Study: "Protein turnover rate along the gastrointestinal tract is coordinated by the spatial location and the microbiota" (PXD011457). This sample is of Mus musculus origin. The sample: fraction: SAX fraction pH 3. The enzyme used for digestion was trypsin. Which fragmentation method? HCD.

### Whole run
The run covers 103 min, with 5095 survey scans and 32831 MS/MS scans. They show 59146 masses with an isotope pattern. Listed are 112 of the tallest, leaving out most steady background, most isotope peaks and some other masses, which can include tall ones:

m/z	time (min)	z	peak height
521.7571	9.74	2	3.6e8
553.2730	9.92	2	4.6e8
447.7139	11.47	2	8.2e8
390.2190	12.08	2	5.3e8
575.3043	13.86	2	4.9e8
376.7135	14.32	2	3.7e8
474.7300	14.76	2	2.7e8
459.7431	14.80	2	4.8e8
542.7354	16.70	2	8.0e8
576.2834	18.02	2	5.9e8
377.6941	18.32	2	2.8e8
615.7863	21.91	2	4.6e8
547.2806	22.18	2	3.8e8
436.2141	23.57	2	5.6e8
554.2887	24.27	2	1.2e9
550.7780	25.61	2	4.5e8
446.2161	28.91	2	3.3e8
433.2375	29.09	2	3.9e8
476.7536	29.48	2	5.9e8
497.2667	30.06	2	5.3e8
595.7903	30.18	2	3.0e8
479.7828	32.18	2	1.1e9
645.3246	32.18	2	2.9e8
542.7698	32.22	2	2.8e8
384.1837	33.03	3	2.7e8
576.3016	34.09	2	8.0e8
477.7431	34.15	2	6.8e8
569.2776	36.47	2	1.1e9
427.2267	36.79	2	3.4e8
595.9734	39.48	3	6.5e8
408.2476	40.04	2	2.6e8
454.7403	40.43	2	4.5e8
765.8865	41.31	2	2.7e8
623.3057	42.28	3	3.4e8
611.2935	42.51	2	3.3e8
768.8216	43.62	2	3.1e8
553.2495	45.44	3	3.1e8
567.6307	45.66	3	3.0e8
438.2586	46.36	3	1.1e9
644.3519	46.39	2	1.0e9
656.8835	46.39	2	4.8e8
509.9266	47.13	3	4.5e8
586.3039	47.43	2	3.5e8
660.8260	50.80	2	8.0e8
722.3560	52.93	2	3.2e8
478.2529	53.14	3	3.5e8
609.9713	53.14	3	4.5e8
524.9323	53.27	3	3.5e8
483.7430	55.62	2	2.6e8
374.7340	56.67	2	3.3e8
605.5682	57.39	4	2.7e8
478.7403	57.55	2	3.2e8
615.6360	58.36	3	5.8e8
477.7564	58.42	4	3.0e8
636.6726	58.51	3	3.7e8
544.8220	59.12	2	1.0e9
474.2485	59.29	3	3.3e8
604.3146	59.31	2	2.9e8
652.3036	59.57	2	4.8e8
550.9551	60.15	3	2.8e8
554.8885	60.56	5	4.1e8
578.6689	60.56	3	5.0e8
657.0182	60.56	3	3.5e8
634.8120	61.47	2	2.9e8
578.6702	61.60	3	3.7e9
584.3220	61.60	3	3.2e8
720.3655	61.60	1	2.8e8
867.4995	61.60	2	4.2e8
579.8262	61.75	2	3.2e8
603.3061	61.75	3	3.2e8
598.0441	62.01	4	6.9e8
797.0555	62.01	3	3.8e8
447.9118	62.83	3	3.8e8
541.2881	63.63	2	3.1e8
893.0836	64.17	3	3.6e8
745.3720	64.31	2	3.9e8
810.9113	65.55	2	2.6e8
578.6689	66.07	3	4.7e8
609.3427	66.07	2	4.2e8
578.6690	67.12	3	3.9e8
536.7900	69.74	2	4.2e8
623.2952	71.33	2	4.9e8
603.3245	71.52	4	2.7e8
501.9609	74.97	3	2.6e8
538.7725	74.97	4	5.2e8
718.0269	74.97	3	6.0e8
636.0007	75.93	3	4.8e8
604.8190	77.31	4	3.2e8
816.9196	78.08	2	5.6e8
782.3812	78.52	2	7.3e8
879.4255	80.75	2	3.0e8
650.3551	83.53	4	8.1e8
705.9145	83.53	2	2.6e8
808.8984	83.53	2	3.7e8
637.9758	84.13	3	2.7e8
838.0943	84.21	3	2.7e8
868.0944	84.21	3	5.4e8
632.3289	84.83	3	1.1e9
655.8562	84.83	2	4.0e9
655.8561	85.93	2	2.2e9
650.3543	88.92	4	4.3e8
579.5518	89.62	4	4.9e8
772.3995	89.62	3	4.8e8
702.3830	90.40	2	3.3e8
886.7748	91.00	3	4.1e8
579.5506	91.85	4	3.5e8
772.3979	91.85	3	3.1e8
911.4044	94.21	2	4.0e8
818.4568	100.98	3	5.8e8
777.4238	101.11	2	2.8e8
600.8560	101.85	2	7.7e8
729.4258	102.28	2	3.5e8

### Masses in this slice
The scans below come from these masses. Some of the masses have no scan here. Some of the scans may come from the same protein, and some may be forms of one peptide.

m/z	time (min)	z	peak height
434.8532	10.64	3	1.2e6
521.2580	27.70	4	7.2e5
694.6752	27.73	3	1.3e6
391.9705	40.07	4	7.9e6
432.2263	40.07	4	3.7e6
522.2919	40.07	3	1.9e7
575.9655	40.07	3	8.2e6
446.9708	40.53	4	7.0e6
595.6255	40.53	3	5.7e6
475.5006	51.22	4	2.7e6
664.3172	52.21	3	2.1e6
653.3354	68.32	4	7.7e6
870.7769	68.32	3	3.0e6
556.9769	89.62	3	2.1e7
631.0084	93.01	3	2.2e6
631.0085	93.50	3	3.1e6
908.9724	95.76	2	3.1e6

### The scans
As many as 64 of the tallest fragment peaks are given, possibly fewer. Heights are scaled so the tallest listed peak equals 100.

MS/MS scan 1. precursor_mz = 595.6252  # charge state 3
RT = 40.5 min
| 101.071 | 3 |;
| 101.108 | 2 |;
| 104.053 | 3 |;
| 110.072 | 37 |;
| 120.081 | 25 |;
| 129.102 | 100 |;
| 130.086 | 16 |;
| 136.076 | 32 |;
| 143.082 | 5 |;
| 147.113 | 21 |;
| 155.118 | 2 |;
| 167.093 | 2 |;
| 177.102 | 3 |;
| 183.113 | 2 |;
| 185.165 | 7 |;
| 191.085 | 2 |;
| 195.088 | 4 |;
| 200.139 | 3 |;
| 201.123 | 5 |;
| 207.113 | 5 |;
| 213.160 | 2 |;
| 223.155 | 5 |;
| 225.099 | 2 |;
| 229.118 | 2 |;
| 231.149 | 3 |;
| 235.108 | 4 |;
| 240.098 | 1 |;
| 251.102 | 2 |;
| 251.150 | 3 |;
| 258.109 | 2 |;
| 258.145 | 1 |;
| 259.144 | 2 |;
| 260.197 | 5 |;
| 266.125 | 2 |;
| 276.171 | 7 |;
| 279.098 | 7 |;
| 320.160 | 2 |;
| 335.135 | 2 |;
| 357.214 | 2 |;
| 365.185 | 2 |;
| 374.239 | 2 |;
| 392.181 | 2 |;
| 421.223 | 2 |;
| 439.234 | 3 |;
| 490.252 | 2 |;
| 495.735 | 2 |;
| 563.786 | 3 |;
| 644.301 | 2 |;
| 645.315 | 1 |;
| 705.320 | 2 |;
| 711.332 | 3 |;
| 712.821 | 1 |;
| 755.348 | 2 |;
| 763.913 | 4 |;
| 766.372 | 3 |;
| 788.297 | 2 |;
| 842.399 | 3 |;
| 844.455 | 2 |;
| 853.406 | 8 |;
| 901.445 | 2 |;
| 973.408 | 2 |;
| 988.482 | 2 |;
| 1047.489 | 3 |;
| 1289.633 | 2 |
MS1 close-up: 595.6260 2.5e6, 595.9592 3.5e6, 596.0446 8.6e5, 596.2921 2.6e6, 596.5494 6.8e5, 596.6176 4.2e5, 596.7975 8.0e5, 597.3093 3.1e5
Proposed peptides:
  FKYDIAGHSGDGYNIK	99%
From: von Willebrand factor A domain-containing protein 8 (Vwa8, Q8CC88)
What each peak is: y1-18 = 129.102 | immonium H = 110.072 | immonium Y = 136.076 | immonium F = 120.081 | y1 = 147.113 | y1-17 = 130.086 | y8 = 853.406 | YD internal = 279.098 | b2 = 276.171 | y2 = 260.197 | DI-28 internal = 201.123 | GH internal = 195.088 | y7 = 766.372 | y10 = 1047.489 | b3 = 439.234 | AGH internal = 266.125 | y3 = 374.239 | GH-28 internal = 167.093 | HS internal = 225.099 | DI internal = 229.118 | y14^2 = 755.348 | YD-28 internal = 251.102 | YDI internal = 392.181 | b2-17 = 259.144 | immonium K = 101.108 | y9^2 = 495.735 | y3-17 = 357.214 | b3-18 = 421.223 | GYN internal = 335.135

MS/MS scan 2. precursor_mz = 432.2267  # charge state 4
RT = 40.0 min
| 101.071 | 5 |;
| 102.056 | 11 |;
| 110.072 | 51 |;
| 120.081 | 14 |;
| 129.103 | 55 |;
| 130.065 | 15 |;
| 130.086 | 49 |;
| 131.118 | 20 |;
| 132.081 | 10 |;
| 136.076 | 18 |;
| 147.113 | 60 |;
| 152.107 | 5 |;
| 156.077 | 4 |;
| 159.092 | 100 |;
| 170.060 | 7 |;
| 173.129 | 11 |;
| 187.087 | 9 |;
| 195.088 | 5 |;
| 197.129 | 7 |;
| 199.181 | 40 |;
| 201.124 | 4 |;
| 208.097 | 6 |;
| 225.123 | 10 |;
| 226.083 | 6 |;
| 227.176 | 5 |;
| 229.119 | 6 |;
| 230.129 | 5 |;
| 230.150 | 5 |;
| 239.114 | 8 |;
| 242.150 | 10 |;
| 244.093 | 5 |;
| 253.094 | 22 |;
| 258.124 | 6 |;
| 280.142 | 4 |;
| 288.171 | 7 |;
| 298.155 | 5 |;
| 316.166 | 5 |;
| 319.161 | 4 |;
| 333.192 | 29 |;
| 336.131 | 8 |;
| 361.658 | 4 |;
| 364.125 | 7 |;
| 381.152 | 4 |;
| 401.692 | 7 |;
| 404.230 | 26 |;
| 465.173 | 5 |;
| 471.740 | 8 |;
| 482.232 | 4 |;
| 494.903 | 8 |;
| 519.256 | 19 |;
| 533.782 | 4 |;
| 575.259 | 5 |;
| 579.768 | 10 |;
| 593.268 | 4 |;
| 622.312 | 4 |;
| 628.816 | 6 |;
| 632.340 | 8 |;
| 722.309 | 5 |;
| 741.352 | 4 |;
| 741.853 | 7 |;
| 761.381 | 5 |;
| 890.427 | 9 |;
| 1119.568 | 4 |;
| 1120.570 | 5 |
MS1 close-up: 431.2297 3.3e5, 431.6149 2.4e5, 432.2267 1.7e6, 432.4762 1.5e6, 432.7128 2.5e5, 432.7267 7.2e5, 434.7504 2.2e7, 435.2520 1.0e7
Proposed peptides:
  LLQDHTKEELDAWK	99%
From: von Willebrand factor A domain-containing protein 8 (Vwa8, Q8CC88)
What each peak is: immonium W = 159.092 | y1 = 147.113 | y1-18 = 129.103 | immonium H = 110.072 | y1-17 = 130.086 | a2 = 199.181 | y2 = 333.192 | y3 = 404.230 | DH internal = 253.094 | y4 = 519.256 | immonium E = 102.056 | LQ internal = 242.150 | y7 = 890.427 | HT internal = 239.114 | y5 = 632.340 | y12-17^2 = 741.853 | y10^2 = 628.816 | AW internal = 258.124 | LD internal = 229.119 | immonium Q = 101.071 | QD internal = 244.093 | y2-17 = 316.166 | y6 = 761.381 | b2 = 227.176 | AW-28 internal = 230.129 | TK internal = 230.150 | y9 13C = 1120.570 | y12-18^2 = 741.352 | LD-28 internal = 201.124 | DHTK internal = 482.232 | y9 = 1119.568 | QDH internal = 381.152

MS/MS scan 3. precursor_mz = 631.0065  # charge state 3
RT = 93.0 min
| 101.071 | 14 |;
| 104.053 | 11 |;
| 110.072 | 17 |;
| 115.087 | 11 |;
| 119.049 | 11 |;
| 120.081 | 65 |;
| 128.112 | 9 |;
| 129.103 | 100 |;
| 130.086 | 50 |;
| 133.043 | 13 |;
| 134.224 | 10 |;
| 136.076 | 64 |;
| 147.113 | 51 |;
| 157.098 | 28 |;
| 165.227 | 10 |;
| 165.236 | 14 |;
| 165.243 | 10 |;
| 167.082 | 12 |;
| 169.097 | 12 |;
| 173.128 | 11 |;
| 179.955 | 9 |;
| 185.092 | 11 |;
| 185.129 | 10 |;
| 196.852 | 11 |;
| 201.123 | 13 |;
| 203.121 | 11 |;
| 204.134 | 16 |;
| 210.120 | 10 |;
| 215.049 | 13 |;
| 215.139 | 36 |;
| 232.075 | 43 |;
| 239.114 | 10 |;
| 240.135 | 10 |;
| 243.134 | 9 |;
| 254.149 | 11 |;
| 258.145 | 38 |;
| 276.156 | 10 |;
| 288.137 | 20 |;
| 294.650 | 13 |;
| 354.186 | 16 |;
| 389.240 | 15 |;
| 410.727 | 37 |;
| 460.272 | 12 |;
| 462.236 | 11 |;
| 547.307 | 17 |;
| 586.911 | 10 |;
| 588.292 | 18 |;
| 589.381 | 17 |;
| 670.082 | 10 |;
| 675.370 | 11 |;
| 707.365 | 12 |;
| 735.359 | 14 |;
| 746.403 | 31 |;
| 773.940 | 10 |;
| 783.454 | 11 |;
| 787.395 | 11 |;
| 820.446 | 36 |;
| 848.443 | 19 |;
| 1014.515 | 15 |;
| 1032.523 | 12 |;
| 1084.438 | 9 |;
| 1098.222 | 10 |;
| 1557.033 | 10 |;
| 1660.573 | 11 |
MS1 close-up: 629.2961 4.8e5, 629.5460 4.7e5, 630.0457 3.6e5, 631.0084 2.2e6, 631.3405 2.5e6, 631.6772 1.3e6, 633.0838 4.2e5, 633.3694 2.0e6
Proposed peptides:
  AC[Carbamidomethyl]LSRFLPSLAQSALEK	99%
From: von Willebrand factor A domain-containing protein 8 (Vwa8, Q8CC88)
What each peak is: y1-18 = 129.103 | immonium F = 120.081 | y1 = 147.113 | y1-17 = 130.086 | b2 = 232.075 | y2-18 = 258.145 | a7 = 820.446 | y7 = 746.403 | b7 = 848.443 | b5 = 588.292 | y5 = 547.307 | y3 = 389.240 | b9-18 = 1014.515 | b6 = 735.359 | immonium Q = 101.071 | b5^2 = 294.650 | immonium C(cam) = 133.043 | b13-18^2 = 707.365 | b9 = 1032.523 | y4 = 460.272 | y6 = 675.370 | y2 = 276.156 | y14^2 = 773.940

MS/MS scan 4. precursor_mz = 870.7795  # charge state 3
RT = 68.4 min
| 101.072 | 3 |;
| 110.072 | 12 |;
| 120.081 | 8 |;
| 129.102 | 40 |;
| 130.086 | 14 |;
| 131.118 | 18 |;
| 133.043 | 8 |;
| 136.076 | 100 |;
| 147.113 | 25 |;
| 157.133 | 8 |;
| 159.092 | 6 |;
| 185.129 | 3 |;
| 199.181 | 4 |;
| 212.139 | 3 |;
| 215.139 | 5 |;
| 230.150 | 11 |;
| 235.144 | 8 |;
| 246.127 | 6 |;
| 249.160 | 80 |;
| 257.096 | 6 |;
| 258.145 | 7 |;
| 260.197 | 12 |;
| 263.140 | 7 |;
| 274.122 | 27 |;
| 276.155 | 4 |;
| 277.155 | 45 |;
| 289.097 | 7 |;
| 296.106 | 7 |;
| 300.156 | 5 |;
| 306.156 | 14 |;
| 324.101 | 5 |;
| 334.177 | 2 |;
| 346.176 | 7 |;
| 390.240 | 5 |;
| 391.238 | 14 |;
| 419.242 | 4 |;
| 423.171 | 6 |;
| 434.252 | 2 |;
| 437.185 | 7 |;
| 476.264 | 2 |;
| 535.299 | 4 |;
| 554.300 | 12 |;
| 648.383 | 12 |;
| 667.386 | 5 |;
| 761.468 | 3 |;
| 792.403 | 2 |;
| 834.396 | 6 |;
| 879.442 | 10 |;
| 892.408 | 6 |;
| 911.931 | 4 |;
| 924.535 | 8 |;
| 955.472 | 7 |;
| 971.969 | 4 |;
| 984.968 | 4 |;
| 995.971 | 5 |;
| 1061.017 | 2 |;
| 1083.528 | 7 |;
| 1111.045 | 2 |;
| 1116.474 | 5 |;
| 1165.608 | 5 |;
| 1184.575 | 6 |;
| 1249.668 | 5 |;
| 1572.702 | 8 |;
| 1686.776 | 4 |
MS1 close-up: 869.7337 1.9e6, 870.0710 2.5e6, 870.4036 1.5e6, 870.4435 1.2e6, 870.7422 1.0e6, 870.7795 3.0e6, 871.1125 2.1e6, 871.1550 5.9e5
Proposed peptides:
  YLLTKPAHIGSEDTGAC[Carbamidomethyl]QLYMLK at M+1	99%
From: von Willebrand factor A domain-containing protein 8 (Vwa8, Q8CC88)
What each peak is: immonium Y = 136.076 | a2 = 249.160 | b2 = 277.155 | y1-18 = 129.102 | y1 = 147.113 | PAH internal = 306.156 | y3 = 391.238 | y1-17 = 130.086 | immonium H = 110.072 | y4 = 554.300 | y2 = 260.197 | TK internal = 230.150 | y14 = 1572.702 | immonium C(cam) = 133.043 | b8 = 924.535 | y9 = 1083.528 | C[Carbamidomethyl]Q internal = 289.097 | IGS internal = 258.145 | y7 = 955.472 | y10 = 1184.575 | y15-18^2 = 834.396 | LT internal = 215.139 | y18^2 = 995.971 | b3 = 390.240 | y5 = 667.386 | y16^2 = 911.931 | b18^2 = 971.969 | PAHI internal = 419.242 | immonium Q = 101.072 | TK-18 internal = 212.139 | PAHIG internal = 476.264 | b15^2 = 792.403 | KPAH internal = 434.252

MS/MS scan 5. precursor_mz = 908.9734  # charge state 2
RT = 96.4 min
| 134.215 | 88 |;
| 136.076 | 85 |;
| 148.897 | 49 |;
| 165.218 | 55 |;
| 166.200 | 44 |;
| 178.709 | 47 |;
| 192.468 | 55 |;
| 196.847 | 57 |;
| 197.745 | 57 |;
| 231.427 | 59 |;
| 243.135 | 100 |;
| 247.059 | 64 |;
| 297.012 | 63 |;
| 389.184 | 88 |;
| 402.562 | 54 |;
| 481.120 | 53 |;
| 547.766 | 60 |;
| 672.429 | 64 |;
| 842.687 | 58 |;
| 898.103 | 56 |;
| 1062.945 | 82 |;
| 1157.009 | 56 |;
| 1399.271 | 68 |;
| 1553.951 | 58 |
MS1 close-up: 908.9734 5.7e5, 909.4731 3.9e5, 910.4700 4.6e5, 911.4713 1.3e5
Proposed peptides: no confident match

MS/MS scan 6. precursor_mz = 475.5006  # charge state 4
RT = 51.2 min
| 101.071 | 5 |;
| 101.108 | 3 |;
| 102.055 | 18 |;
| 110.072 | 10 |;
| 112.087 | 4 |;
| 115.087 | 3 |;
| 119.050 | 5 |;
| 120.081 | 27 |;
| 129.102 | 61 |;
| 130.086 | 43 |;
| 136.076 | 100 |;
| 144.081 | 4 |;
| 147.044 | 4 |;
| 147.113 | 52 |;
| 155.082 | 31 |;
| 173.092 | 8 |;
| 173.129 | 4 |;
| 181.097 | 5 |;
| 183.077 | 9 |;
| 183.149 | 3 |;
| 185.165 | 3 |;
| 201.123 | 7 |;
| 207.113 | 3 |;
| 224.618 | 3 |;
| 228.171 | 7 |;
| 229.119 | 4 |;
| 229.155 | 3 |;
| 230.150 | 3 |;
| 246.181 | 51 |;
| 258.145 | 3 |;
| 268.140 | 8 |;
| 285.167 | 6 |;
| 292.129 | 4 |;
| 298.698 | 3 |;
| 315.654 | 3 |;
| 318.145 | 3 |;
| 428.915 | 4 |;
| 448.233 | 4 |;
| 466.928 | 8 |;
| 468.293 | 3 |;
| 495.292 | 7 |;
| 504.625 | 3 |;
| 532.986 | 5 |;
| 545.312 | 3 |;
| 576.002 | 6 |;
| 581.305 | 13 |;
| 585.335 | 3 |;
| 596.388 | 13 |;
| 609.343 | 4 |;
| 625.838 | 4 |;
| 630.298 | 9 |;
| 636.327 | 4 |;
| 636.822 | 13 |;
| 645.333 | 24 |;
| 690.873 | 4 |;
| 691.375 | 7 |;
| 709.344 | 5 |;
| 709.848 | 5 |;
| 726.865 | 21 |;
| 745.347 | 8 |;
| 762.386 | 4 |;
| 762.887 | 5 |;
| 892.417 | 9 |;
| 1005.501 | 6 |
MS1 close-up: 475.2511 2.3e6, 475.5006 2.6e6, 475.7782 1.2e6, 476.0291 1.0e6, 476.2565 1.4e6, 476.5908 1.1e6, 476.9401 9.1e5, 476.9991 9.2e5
Proposed peptides:
  EAYQRLFGRSLESDVK at M+1	90%
From: Annexin A13 (Anxa13, Q99JG3)
What each peak is: immonium Y = 136.076 | y1-18 = 129.102 | y1 = 147.113 | y2 = 246.181 | y1-17 = 130.086 | immonium F = 120.081 | a1 = 102.055 | b2-18 = 183.077 | b5-18 = 630.298 | a2 = 173.092 | SL internal = 201.123 | y2-18 = 228.171 | QR internal = 285.167 | immonium Q = 101.071 | immonium R-17 = 112.087 | SL-28 internal = 173.129 | YQ internal = 292.129 | y4 = 448.233 | y11^2 = 625.838 | y2-17 = 229.155 | immonium K = 101.108 | b5-18^2 = 315.654

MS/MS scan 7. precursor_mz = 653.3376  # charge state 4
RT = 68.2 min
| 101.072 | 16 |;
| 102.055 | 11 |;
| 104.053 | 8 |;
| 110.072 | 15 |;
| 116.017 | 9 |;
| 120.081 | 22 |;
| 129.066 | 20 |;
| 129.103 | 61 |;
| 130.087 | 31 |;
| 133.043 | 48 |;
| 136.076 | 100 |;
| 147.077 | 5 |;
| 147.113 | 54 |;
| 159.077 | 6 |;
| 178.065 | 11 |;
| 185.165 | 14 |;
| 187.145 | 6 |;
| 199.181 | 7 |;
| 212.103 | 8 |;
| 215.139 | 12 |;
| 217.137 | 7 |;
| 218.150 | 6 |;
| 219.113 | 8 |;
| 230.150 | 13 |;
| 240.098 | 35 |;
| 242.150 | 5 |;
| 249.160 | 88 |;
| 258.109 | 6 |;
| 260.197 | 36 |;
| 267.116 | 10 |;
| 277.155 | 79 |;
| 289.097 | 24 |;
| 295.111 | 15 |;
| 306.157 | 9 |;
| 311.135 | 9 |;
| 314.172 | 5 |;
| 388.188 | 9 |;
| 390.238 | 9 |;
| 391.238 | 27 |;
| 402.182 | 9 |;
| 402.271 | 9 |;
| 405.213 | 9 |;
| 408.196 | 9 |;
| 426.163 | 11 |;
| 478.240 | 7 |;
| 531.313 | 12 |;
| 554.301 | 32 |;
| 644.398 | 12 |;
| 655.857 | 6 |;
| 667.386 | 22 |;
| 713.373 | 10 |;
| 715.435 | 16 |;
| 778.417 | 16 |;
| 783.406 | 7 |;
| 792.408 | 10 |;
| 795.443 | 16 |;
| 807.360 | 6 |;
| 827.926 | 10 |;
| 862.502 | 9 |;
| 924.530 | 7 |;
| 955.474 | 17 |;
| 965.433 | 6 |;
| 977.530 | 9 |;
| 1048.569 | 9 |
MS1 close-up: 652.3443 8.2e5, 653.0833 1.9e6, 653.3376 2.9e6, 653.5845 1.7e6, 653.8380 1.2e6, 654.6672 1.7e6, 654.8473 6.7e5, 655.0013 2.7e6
Proposed peptides:
  YLLTKPAHIGSEDTGAC[Carbamidomethyl]QLYMLK at M+1	90%
From: von Willebrand factor A domain-containing protein 8 (Vwa8, Q8CC88)
What each peak is: immonium Y = 136.076 | a2 = 249.160 | b2 = 277.155 | y1-18 = 129.103 | y1 = 147.113 | immonium C(cam) = 133.043 | y2 = 260.197 | y4 = 554.301 | y1-17 = 130.087 | y3 = 391.238 | C[Carbamidomethyl]Q internal = 289.097 | y5 = 667.386 | GA internal = 129.066 | y7 = 955.474 | immonium Q = 101.072 | y6 = 795.443 | y6-17 = 778.417 | immonium H = 110.072 | YM internal = 295.111 | TK internal = 230.150 | LT internal = 215.139 | immonium E = 102.055 | b16^2 = 827.926 | b13^2 = 713.373 | b15^2 = 792.408 | YM-28 internal = 267.116 | LYM internal = 408.196 | b3 = 390.238 | C[Carbamidomethyl]QL internal = 402.182 | QLY internal = 405.213 | PAH internal = 306.157 | immonium M = 104.053 | y7^2 = 478.240 | b15-18^2 = 783.406 | b8 = 924.530 | TG internal = 159.077 | LT-28 internal = 187.145 | b12^2 = 655.857 | QL internal = 242.150

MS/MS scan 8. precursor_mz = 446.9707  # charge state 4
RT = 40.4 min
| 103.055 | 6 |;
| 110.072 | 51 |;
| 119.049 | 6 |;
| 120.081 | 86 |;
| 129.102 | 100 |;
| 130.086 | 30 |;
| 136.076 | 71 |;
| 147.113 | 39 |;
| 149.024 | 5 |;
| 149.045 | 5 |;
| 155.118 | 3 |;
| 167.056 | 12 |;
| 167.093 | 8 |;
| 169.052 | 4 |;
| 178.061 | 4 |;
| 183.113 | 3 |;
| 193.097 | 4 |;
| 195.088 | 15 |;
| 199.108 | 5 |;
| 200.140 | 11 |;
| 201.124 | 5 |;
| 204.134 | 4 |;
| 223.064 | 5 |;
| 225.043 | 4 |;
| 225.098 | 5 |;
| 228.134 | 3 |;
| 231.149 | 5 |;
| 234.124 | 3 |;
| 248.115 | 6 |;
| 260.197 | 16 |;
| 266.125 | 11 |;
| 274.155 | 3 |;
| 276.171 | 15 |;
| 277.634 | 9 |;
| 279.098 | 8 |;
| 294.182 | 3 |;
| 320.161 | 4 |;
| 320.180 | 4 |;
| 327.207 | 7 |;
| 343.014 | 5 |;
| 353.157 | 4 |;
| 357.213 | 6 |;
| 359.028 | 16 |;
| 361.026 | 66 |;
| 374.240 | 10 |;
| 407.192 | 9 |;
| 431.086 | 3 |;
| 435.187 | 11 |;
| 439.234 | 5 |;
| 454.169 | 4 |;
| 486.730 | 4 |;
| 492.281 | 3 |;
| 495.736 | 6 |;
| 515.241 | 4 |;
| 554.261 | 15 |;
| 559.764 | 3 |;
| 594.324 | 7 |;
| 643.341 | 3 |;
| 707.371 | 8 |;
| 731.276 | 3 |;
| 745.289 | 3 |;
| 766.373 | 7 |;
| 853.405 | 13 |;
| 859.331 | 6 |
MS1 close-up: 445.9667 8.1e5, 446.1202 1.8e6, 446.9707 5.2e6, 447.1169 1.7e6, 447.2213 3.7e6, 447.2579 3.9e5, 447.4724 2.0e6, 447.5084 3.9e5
Same neutral mass as scan 1, in a different charge state and at about the same time. Recurring here: scan 1's b2, b3, y1, y2, y3, y7, y8 and y9^2.
Proposed peptides:
  FKYDIAGHSGDGYNIK	99%
From: von Willebrand factor A domain-containing protein 8 (Vwa8, Q8CC88)
What each peak is: y1-18 = 129.102 | immonium F = 120.081 | immonium Y = 136.076 | immonium H = 110.072 | y1 = 147.113 | y1-17 = 130.086 | y2 = 260.197 | b4 = 554.261 | b2 = 276.171 | GH internal = 195.088 | y8 = 853.405 | NI-28 internal = 200.140 | AGH internal = 266.125 | y3 = 374.240 | b4^2 = 277.634 | KYD internal = 407.192 | YD internal = 279.098 | GH-28 internal = 167.093 | y7 = 766.373 | y5 = 594.324 | y3-17 = 357.213 | y9^2 = 495.736 | HS internal = 225.098 | b3 = 439.234 | AGHS internal = 353.157 | y9-18^2 = 486.730 | y10-18^2 = 515.241 | NI internal = 228.134 | y11^2 = 559.764

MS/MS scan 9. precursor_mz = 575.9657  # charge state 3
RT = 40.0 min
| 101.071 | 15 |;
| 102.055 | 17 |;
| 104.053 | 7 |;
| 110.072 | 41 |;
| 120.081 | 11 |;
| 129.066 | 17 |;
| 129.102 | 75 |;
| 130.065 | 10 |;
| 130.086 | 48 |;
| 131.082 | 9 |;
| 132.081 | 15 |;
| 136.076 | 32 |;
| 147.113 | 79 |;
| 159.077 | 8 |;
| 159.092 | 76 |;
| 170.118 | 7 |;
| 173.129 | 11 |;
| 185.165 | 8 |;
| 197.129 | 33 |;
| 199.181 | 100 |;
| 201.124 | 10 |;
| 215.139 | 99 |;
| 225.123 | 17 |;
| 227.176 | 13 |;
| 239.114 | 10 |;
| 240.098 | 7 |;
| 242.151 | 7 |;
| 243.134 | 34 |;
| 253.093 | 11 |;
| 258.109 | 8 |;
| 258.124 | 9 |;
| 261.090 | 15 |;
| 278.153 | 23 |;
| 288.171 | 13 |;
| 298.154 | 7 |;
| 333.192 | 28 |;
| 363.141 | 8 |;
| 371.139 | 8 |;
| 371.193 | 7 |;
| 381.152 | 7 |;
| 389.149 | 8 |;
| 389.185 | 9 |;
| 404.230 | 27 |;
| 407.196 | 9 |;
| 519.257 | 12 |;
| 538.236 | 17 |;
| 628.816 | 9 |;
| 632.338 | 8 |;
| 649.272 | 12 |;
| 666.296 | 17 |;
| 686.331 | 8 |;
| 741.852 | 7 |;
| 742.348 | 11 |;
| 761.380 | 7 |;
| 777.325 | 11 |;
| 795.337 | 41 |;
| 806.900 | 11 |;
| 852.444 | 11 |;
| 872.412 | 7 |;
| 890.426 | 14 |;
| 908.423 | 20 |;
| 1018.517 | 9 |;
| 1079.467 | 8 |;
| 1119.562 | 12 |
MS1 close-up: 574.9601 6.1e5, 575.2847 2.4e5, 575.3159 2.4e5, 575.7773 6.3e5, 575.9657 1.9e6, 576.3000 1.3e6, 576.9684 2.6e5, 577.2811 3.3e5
Same neutral mass as scan 2, in a different charge state and at about the same time. The peaks in common include that scan's y2, y3, y4, y5, y6, y7, y9 and y10^2.
Proposed peptides:
  LLQDHTKEELDAWK	99%
From: von Willebrand factor A domain-containing protein 8 (Vwa8, Q8CC88)
What each peak is: a2 = 199.181 | EL-28 internal = 215.139 | y1 = 147.113 | immonium W = 159.092 | y1-18 = 129.102 | y1-17 = 130.086 | immonium H = 110.072 | EL internal = 243.134 | y2 = 333.192 | y3 = 404.230 | EL-18 internal = 225.123 | immonium E = 102.055 | immonium Q = 101.071 | y7 = 890.426 | b2 = 227.176 | y9 = 1119.562 | y4 = 519.257 | DH internal = 253.093 | y13^2 = 806.900 | y12-17^2 13C = 742.348 | HT internal = 239.114 | y10^2 = 628.816 | AW internal = 258.124 | y8 = 1018.517 | y11^2 = 686.331 | y5 = 632.338 | y7-18 = 872.412 | QDH internal = 381.152 | y12-17^2 = 741.852 | y6 = 761.380 | LQ internal = 242.151

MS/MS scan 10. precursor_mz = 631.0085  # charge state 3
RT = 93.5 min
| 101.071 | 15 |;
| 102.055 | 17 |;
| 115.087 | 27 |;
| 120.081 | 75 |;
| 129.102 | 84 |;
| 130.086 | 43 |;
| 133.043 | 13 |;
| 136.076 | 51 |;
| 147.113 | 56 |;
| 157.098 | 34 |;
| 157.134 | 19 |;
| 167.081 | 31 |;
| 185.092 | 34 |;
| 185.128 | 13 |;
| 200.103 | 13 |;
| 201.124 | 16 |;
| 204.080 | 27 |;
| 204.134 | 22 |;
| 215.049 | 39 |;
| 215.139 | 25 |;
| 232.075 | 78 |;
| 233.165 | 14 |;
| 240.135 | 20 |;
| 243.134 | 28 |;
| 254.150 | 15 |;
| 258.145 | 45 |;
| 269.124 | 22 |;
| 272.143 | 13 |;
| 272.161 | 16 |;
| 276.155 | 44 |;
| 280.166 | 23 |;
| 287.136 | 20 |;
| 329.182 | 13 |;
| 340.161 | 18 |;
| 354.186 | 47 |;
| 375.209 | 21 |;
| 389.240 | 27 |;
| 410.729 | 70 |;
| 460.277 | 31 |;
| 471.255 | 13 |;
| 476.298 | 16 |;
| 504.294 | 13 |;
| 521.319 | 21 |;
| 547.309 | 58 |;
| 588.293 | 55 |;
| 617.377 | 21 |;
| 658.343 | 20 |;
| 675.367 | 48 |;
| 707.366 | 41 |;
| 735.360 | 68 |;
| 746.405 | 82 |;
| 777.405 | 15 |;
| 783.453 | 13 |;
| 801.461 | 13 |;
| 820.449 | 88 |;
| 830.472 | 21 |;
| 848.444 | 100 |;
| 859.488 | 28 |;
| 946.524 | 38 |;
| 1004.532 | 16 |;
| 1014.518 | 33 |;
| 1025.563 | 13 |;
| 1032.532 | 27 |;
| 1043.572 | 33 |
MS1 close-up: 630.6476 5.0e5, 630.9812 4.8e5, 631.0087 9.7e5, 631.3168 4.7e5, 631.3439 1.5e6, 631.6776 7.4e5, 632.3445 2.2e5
Same precursor as scan 3. Shared peaks include scan 3's b9, y1, y2, y3, y4, y5, y6 and y7.
Proposed peptides:
  AC[Carbamidomethyl]LSRFLPSLAQSALEK	99%
From: von Willebrand factor A domain-containing protein 8 (Vwa8, Q8CC88)
What each peak is: b7 = 848.444 | a7 = 820.449 | y1-18 = 129.102 | y7 = 746.405 | b2 = 232.075 | immonium F = 120.081 | b6 = 735.360 | y5 = 547.309 | y1 = 147.113 | b5 = 588.293 | y6 = 675.367 | y2-18 = 258.145 | y2 = 276.155 | y1-17 = 130.086 | b13-18^2 = 707.366 | y9 = 946.524 | PS-28 internal = 157.098 | PS internal = 185.092 | b9-18 = 1014.518 | y10 = 1043.572 | y4 = 460.277 | PS-18 internal = 167.081 | y8 = 859.488 | LE internal = 243.134 | y3 = 389.240 | b9 = 1032.532 | a2 = 204.080 | LE-28 internal = 215.139 | AQS-18 internal = 269.124 | y15^2 = 830.472 | AQS internal = 287.136 | y6-17 = 658.343 | LA-28 internal = 157.134 | immonium E = 102.055 | LS internal = 201.124 | SLA internal = 272.161 | a9 = 1004.532 | SLA-18 internal = 254.150 | immonium Q = 101.071 | LA internal = 185.128 | immonium C(cam) = 133.043 | y6-18^2 = 329.182 | y10-18 = 1025.563 | LSRF internal = 504.294 | AQ internal = 200.103

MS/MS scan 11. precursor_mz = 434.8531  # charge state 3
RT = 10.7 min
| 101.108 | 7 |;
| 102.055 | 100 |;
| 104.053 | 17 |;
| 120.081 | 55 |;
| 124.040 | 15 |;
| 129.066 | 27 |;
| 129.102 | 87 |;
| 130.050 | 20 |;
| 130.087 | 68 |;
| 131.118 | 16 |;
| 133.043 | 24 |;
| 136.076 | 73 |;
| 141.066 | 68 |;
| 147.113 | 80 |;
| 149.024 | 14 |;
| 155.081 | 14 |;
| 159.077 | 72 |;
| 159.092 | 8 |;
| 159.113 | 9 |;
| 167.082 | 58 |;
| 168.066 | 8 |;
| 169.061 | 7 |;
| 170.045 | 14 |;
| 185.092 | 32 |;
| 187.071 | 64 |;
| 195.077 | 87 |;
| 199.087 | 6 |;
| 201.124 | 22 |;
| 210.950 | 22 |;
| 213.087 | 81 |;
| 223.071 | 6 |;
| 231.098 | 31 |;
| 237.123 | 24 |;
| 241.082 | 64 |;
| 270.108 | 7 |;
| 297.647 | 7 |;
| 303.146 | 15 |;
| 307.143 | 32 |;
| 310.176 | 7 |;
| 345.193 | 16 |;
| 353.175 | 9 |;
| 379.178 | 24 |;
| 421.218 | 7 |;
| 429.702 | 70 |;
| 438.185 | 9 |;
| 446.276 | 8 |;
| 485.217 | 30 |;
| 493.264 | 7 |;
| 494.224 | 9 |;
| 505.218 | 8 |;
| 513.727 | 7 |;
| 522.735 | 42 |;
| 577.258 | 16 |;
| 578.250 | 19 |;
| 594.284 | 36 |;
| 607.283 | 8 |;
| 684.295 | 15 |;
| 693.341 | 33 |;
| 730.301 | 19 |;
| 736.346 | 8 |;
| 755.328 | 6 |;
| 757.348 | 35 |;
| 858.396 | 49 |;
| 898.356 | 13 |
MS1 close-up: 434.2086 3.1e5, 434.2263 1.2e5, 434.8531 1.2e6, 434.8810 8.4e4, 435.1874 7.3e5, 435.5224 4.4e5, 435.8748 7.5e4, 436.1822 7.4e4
Proposed peptides:
  EEGETYRMC[Carbamidomethyl]K	99%
From: von Willebrand factor A domain-containing protein 8 (Vwa8, Q8CC88)
What each peak is: a1 = 102.055 | y1-18 = 129.102 | y1 = 147.113 | immonium Y = 136.076 | EG-28 internal = 159.077 | y6^2 = 429.702 | y1-17 = 130.087 | EG internal = 187.071 | b2-18 = 241.082 | y6 = 858.396 | y8^2 = 522.735 | y4 = 594.284 | y5 = 757.348 | y2 = 307.143 | a2 = 231.098 | y7-18^2 = 485.217 | y5^2 = 379.178 | immonium C(cam) = 133.043 | y9-18^2 = 578.250 | immonium M = 104.053 | y4-17 = 577.258 | y7^2 = 494.224 | y3 = 438.185 | y8-18^2 = 513.727 | EG-18 internal = 169.061 | immonium K = 101.108 | TYR internal = 421.218 | y4^2 = 297.647

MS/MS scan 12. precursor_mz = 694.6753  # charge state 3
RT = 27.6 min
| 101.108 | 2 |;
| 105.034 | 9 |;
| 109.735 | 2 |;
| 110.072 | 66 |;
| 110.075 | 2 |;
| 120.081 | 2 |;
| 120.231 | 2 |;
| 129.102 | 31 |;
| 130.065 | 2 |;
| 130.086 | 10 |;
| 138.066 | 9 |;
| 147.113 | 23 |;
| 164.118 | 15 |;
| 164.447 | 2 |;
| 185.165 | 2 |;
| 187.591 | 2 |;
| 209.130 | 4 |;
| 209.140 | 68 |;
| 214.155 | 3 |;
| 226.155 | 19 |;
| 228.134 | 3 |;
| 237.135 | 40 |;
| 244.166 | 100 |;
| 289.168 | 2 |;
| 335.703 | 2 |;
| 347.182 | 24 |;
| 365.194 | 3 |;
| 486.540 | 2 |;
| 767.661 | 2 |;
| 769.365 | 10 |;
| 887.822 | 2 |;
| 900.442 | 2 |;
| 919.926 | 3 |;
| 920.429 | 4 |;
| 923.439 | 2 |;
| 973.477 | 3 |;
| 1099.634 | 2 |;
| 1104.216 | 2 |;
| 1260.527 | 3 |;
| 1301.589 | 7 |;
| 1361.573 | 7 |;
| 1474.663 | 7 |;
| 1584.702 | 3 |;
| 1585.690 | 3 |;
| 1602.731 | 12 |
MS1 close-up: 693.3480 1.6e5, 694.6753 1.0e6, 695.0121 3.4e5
Proposed peptides:
  HVQITIERDSNEDVSDPK	90%
From: von Willebrand factor A domain-containing protein 8 (Vwa8, Q8CC88)
What each peak is: y2 = 244.166 | a2 = 209.140 | immonium H = 110.072 | b2 = 237.135 | y1-18 = 129.102 | b3-18 = 347.182 | y1 = 147.113 | y2-18 = 226.155 | y1-17 = 130.086 | b13^2 = 769.365 | b16^2 13C = 920.429 | b3 = 365.194 | b16^2 = 919.926 | VQ internal = 228.134 | y16^2 = 923.439 | immonium K = 101.108

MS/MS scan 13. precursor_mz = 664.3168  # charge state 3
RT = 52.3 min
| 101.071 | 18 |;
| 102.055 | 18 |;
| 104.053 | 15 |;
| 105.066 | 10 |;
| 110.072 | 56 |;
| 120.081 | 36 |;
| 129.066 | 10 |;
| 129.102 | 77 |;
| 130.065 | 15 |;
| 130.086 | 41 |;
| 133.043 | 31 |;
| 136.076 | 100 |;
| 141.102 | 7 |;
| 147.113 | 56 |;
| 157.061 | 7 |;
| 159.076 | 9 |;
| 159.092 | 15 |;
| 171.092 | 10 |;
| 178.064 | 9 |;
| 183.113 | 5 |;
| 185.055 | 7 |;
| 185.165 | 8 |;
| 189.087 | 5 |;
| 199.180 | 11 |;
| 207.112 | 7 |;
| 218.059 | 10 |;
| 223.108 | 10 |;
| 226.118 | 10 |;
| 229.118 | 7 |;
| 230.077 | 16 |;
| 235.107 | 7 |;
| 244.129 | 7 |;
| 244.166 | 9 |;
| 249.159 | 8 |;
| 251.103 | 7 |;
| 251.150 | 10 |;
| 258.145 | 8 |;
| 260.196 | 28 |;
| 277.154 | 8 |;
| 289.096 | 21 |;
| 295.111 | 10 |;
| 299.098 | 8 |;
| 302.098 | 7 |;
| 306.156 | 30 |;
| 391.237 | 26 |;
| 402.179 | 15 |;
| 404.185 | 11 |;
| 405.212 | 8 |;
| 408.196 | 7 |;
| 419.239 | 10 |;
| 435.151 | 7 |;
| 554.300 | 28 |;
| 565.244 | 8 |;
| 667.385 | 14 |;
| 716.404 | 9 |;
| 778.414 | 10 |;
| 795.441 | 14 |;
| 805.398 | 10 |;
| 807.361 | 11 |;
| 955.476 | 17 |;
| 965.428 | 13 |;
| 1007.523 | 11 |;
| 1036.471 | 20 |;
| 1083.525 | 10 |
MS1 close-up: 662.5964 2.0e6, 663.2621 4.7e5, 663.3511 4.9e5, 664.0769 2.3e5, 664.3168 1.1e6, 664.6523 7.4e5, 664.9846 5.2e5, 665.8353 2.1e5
Proposed peptides:
  PAHIGSEDTGAC[Carbamidomethyl]QLYMLK	99%
From: von Willebrand factor A domain-containing protein 8 (Vwa8, Q8CC88)
What each peak is: immonium Y = 136.076 | y1-18 = 129.102 | y1 = 147.113 | immonium H = 110.072 | y1-17 = 130.086 | immonium C(cam) = 133.043 | b3 = 306.156 | y2 = 260.196 | y4 = 554.300 | y3 = 391.237 | C[Carbamidomethyl]Q internal = 289.096 | b11 = 1036.471 | immonium E = 102.055 | immonium Q = 101.071 | y7 = 955.476 | C[Carbamidomethyl]QL internal = 402.179 | immonium M = 104.053 | y5 = 667.385 | y6 = 795.441 | b10 = 965.428 | b8^2 = 404.185 | b8 = 807.361 | y9 = 1083.525 | GA internal = 129.066 | HI internal = 251.150 | y6-17 = 778.414 | b4 = 419.239 | YM internal = 295.111 | TG internal = 159.076 | QLY internal = 405.212 | LY internal = 277.154 | LY-28 internal = 249.159 | IGS internal = 258.145 | C[Carbamidomethyl]QLY internal = 565.244 | a2 = 141.102 | LYM internal = 408.196

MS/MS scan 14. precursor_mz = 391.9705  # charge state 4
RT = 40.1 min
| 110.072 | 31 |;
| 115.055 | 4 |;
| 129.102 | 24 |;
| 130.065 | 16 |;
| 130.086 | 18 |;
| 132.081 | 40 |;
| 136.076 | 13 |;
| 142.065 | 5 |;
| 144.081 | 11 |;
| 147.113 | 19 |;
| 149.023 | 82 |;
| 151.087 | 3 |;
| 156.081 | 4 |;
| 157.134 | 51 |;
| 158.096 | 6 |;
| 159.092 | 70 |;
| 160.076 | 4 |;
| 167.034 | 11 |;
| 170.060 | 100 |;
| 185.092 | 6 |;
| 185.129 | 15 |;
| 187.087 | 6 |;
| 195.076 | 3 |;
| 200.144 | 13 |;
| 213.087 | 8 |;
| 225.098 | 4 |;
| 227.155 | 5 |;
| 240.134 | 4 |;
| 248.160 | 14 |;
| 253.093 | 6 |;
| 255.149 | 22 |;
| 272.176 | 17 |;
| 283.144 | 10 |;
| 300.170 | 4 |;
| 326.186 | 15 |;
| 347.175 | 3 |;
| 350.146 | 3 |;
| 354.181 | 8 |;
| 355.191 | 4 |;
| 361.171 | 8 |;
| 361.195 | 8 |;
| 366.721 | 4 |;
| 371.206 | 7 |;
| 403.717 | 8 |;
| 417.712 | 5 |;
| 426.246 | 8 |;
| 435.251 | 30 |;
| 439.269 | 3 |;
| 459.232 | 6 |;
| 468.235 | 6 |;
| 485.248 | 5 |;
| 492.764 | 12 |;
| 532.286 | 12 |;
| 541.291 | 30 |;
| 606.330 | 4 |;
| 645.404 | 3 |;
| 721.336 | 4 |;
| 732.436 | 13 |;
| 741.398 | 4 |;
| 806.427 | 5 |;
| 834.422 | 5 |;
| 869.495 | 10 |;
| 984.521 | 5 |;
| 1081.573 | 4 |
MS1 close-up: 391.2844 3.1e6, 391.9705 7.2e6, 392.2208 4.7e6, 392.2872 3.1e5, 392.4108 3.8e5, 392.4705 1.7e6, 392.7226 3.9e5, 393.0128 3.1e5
Proposed peptides:
  WLAIPDHSRQLTK	99%
From: Enoyl-CoA delta isomerase 1, mitochondrial (Eci1, P42125)
What each peak is: immonium W = 159.092 | immonium H = 110.072 | y7^2 = 435.251 | y9^2 = 541.291 | y1-18 = 129.102 | y1 = 147.113 | y1-17 = 130.086 | a2 = 272.176 | y2 = 248.160 | y6 = 732.436 | y8^2 = 492.764 | y9-18^2 = 532.286 | y7 = 869.495 | y7-18^2 = 426.246 | y9^3 = 361.195 | b3 = 371.206 | y8 = 984.521 | PDHSRQ internal = 721.336 | b2 = 300.170 | y9 = 1081.573 | y6^2 = 366.721 | PDH internal = 350.146 | y5 = 645.404

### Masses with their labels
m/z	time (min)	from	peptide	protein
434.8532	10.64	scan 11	EEGETYRMC[Carbamidomethyl]K	Vwa8
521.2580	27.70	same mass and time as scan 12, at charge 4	HVQITIERDSNEDVSDPK	Vwa8
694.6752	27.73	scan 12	HVQITIERDSNEDVSDPK	Vwa8
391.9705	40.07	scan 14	WLAIPDHSRQLTK	Eci1
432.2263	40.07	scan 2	LLQDHTKEELDAWK	Vwa8
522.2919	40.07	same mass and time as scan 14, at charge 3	WLAIPDHSRQLTK	Eci1
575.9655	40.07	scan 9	LLQDHTKEELDAWK	Vwa8
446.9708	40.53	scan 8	FKYDIAGHSGDGYNIK	Vwa8
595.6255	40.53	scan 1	FKYDIAGHSGDGYNIK	Vwa8
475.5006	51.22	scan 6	EAYQRLFGRSLESDVK at M+1	Anxa13
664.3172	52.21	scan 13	PAHIGSEDTGAC[Carbamidomethyl]QLYMLK	Vwa8
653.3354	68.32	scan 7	YLLTKPAHIGSEDTGAC[Carbamidomethyl]QLYMLK at M+1	Vwa8
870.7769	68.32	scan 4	YLLTKPAHIGSEDTGAC[Carbamidomethyl]QLYMLK at M+1	Vwa8
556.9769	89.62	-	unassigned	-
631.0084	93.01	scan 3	AC[Carbamidomethyl]LSRFLPSLAQSALEK	Vwa8
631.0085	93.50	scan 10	AC[Carbamidomethyl]LSRFLPSLAQSALEK	Vwa8
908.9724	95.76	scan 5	unassigned	-

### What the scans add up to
- Scans 1, 2, 3, 4, 7, 8, 9, 10, 11, 12 and 13: 7 peptides of von Willebrand factor A domain-containing protein 8 (Vwa8, Q8CC88). These scans cover residues 214-227, 683-699, 1222-1231, 1290-1312, 1535-1552 and 1756-1771 of its 1905 residues.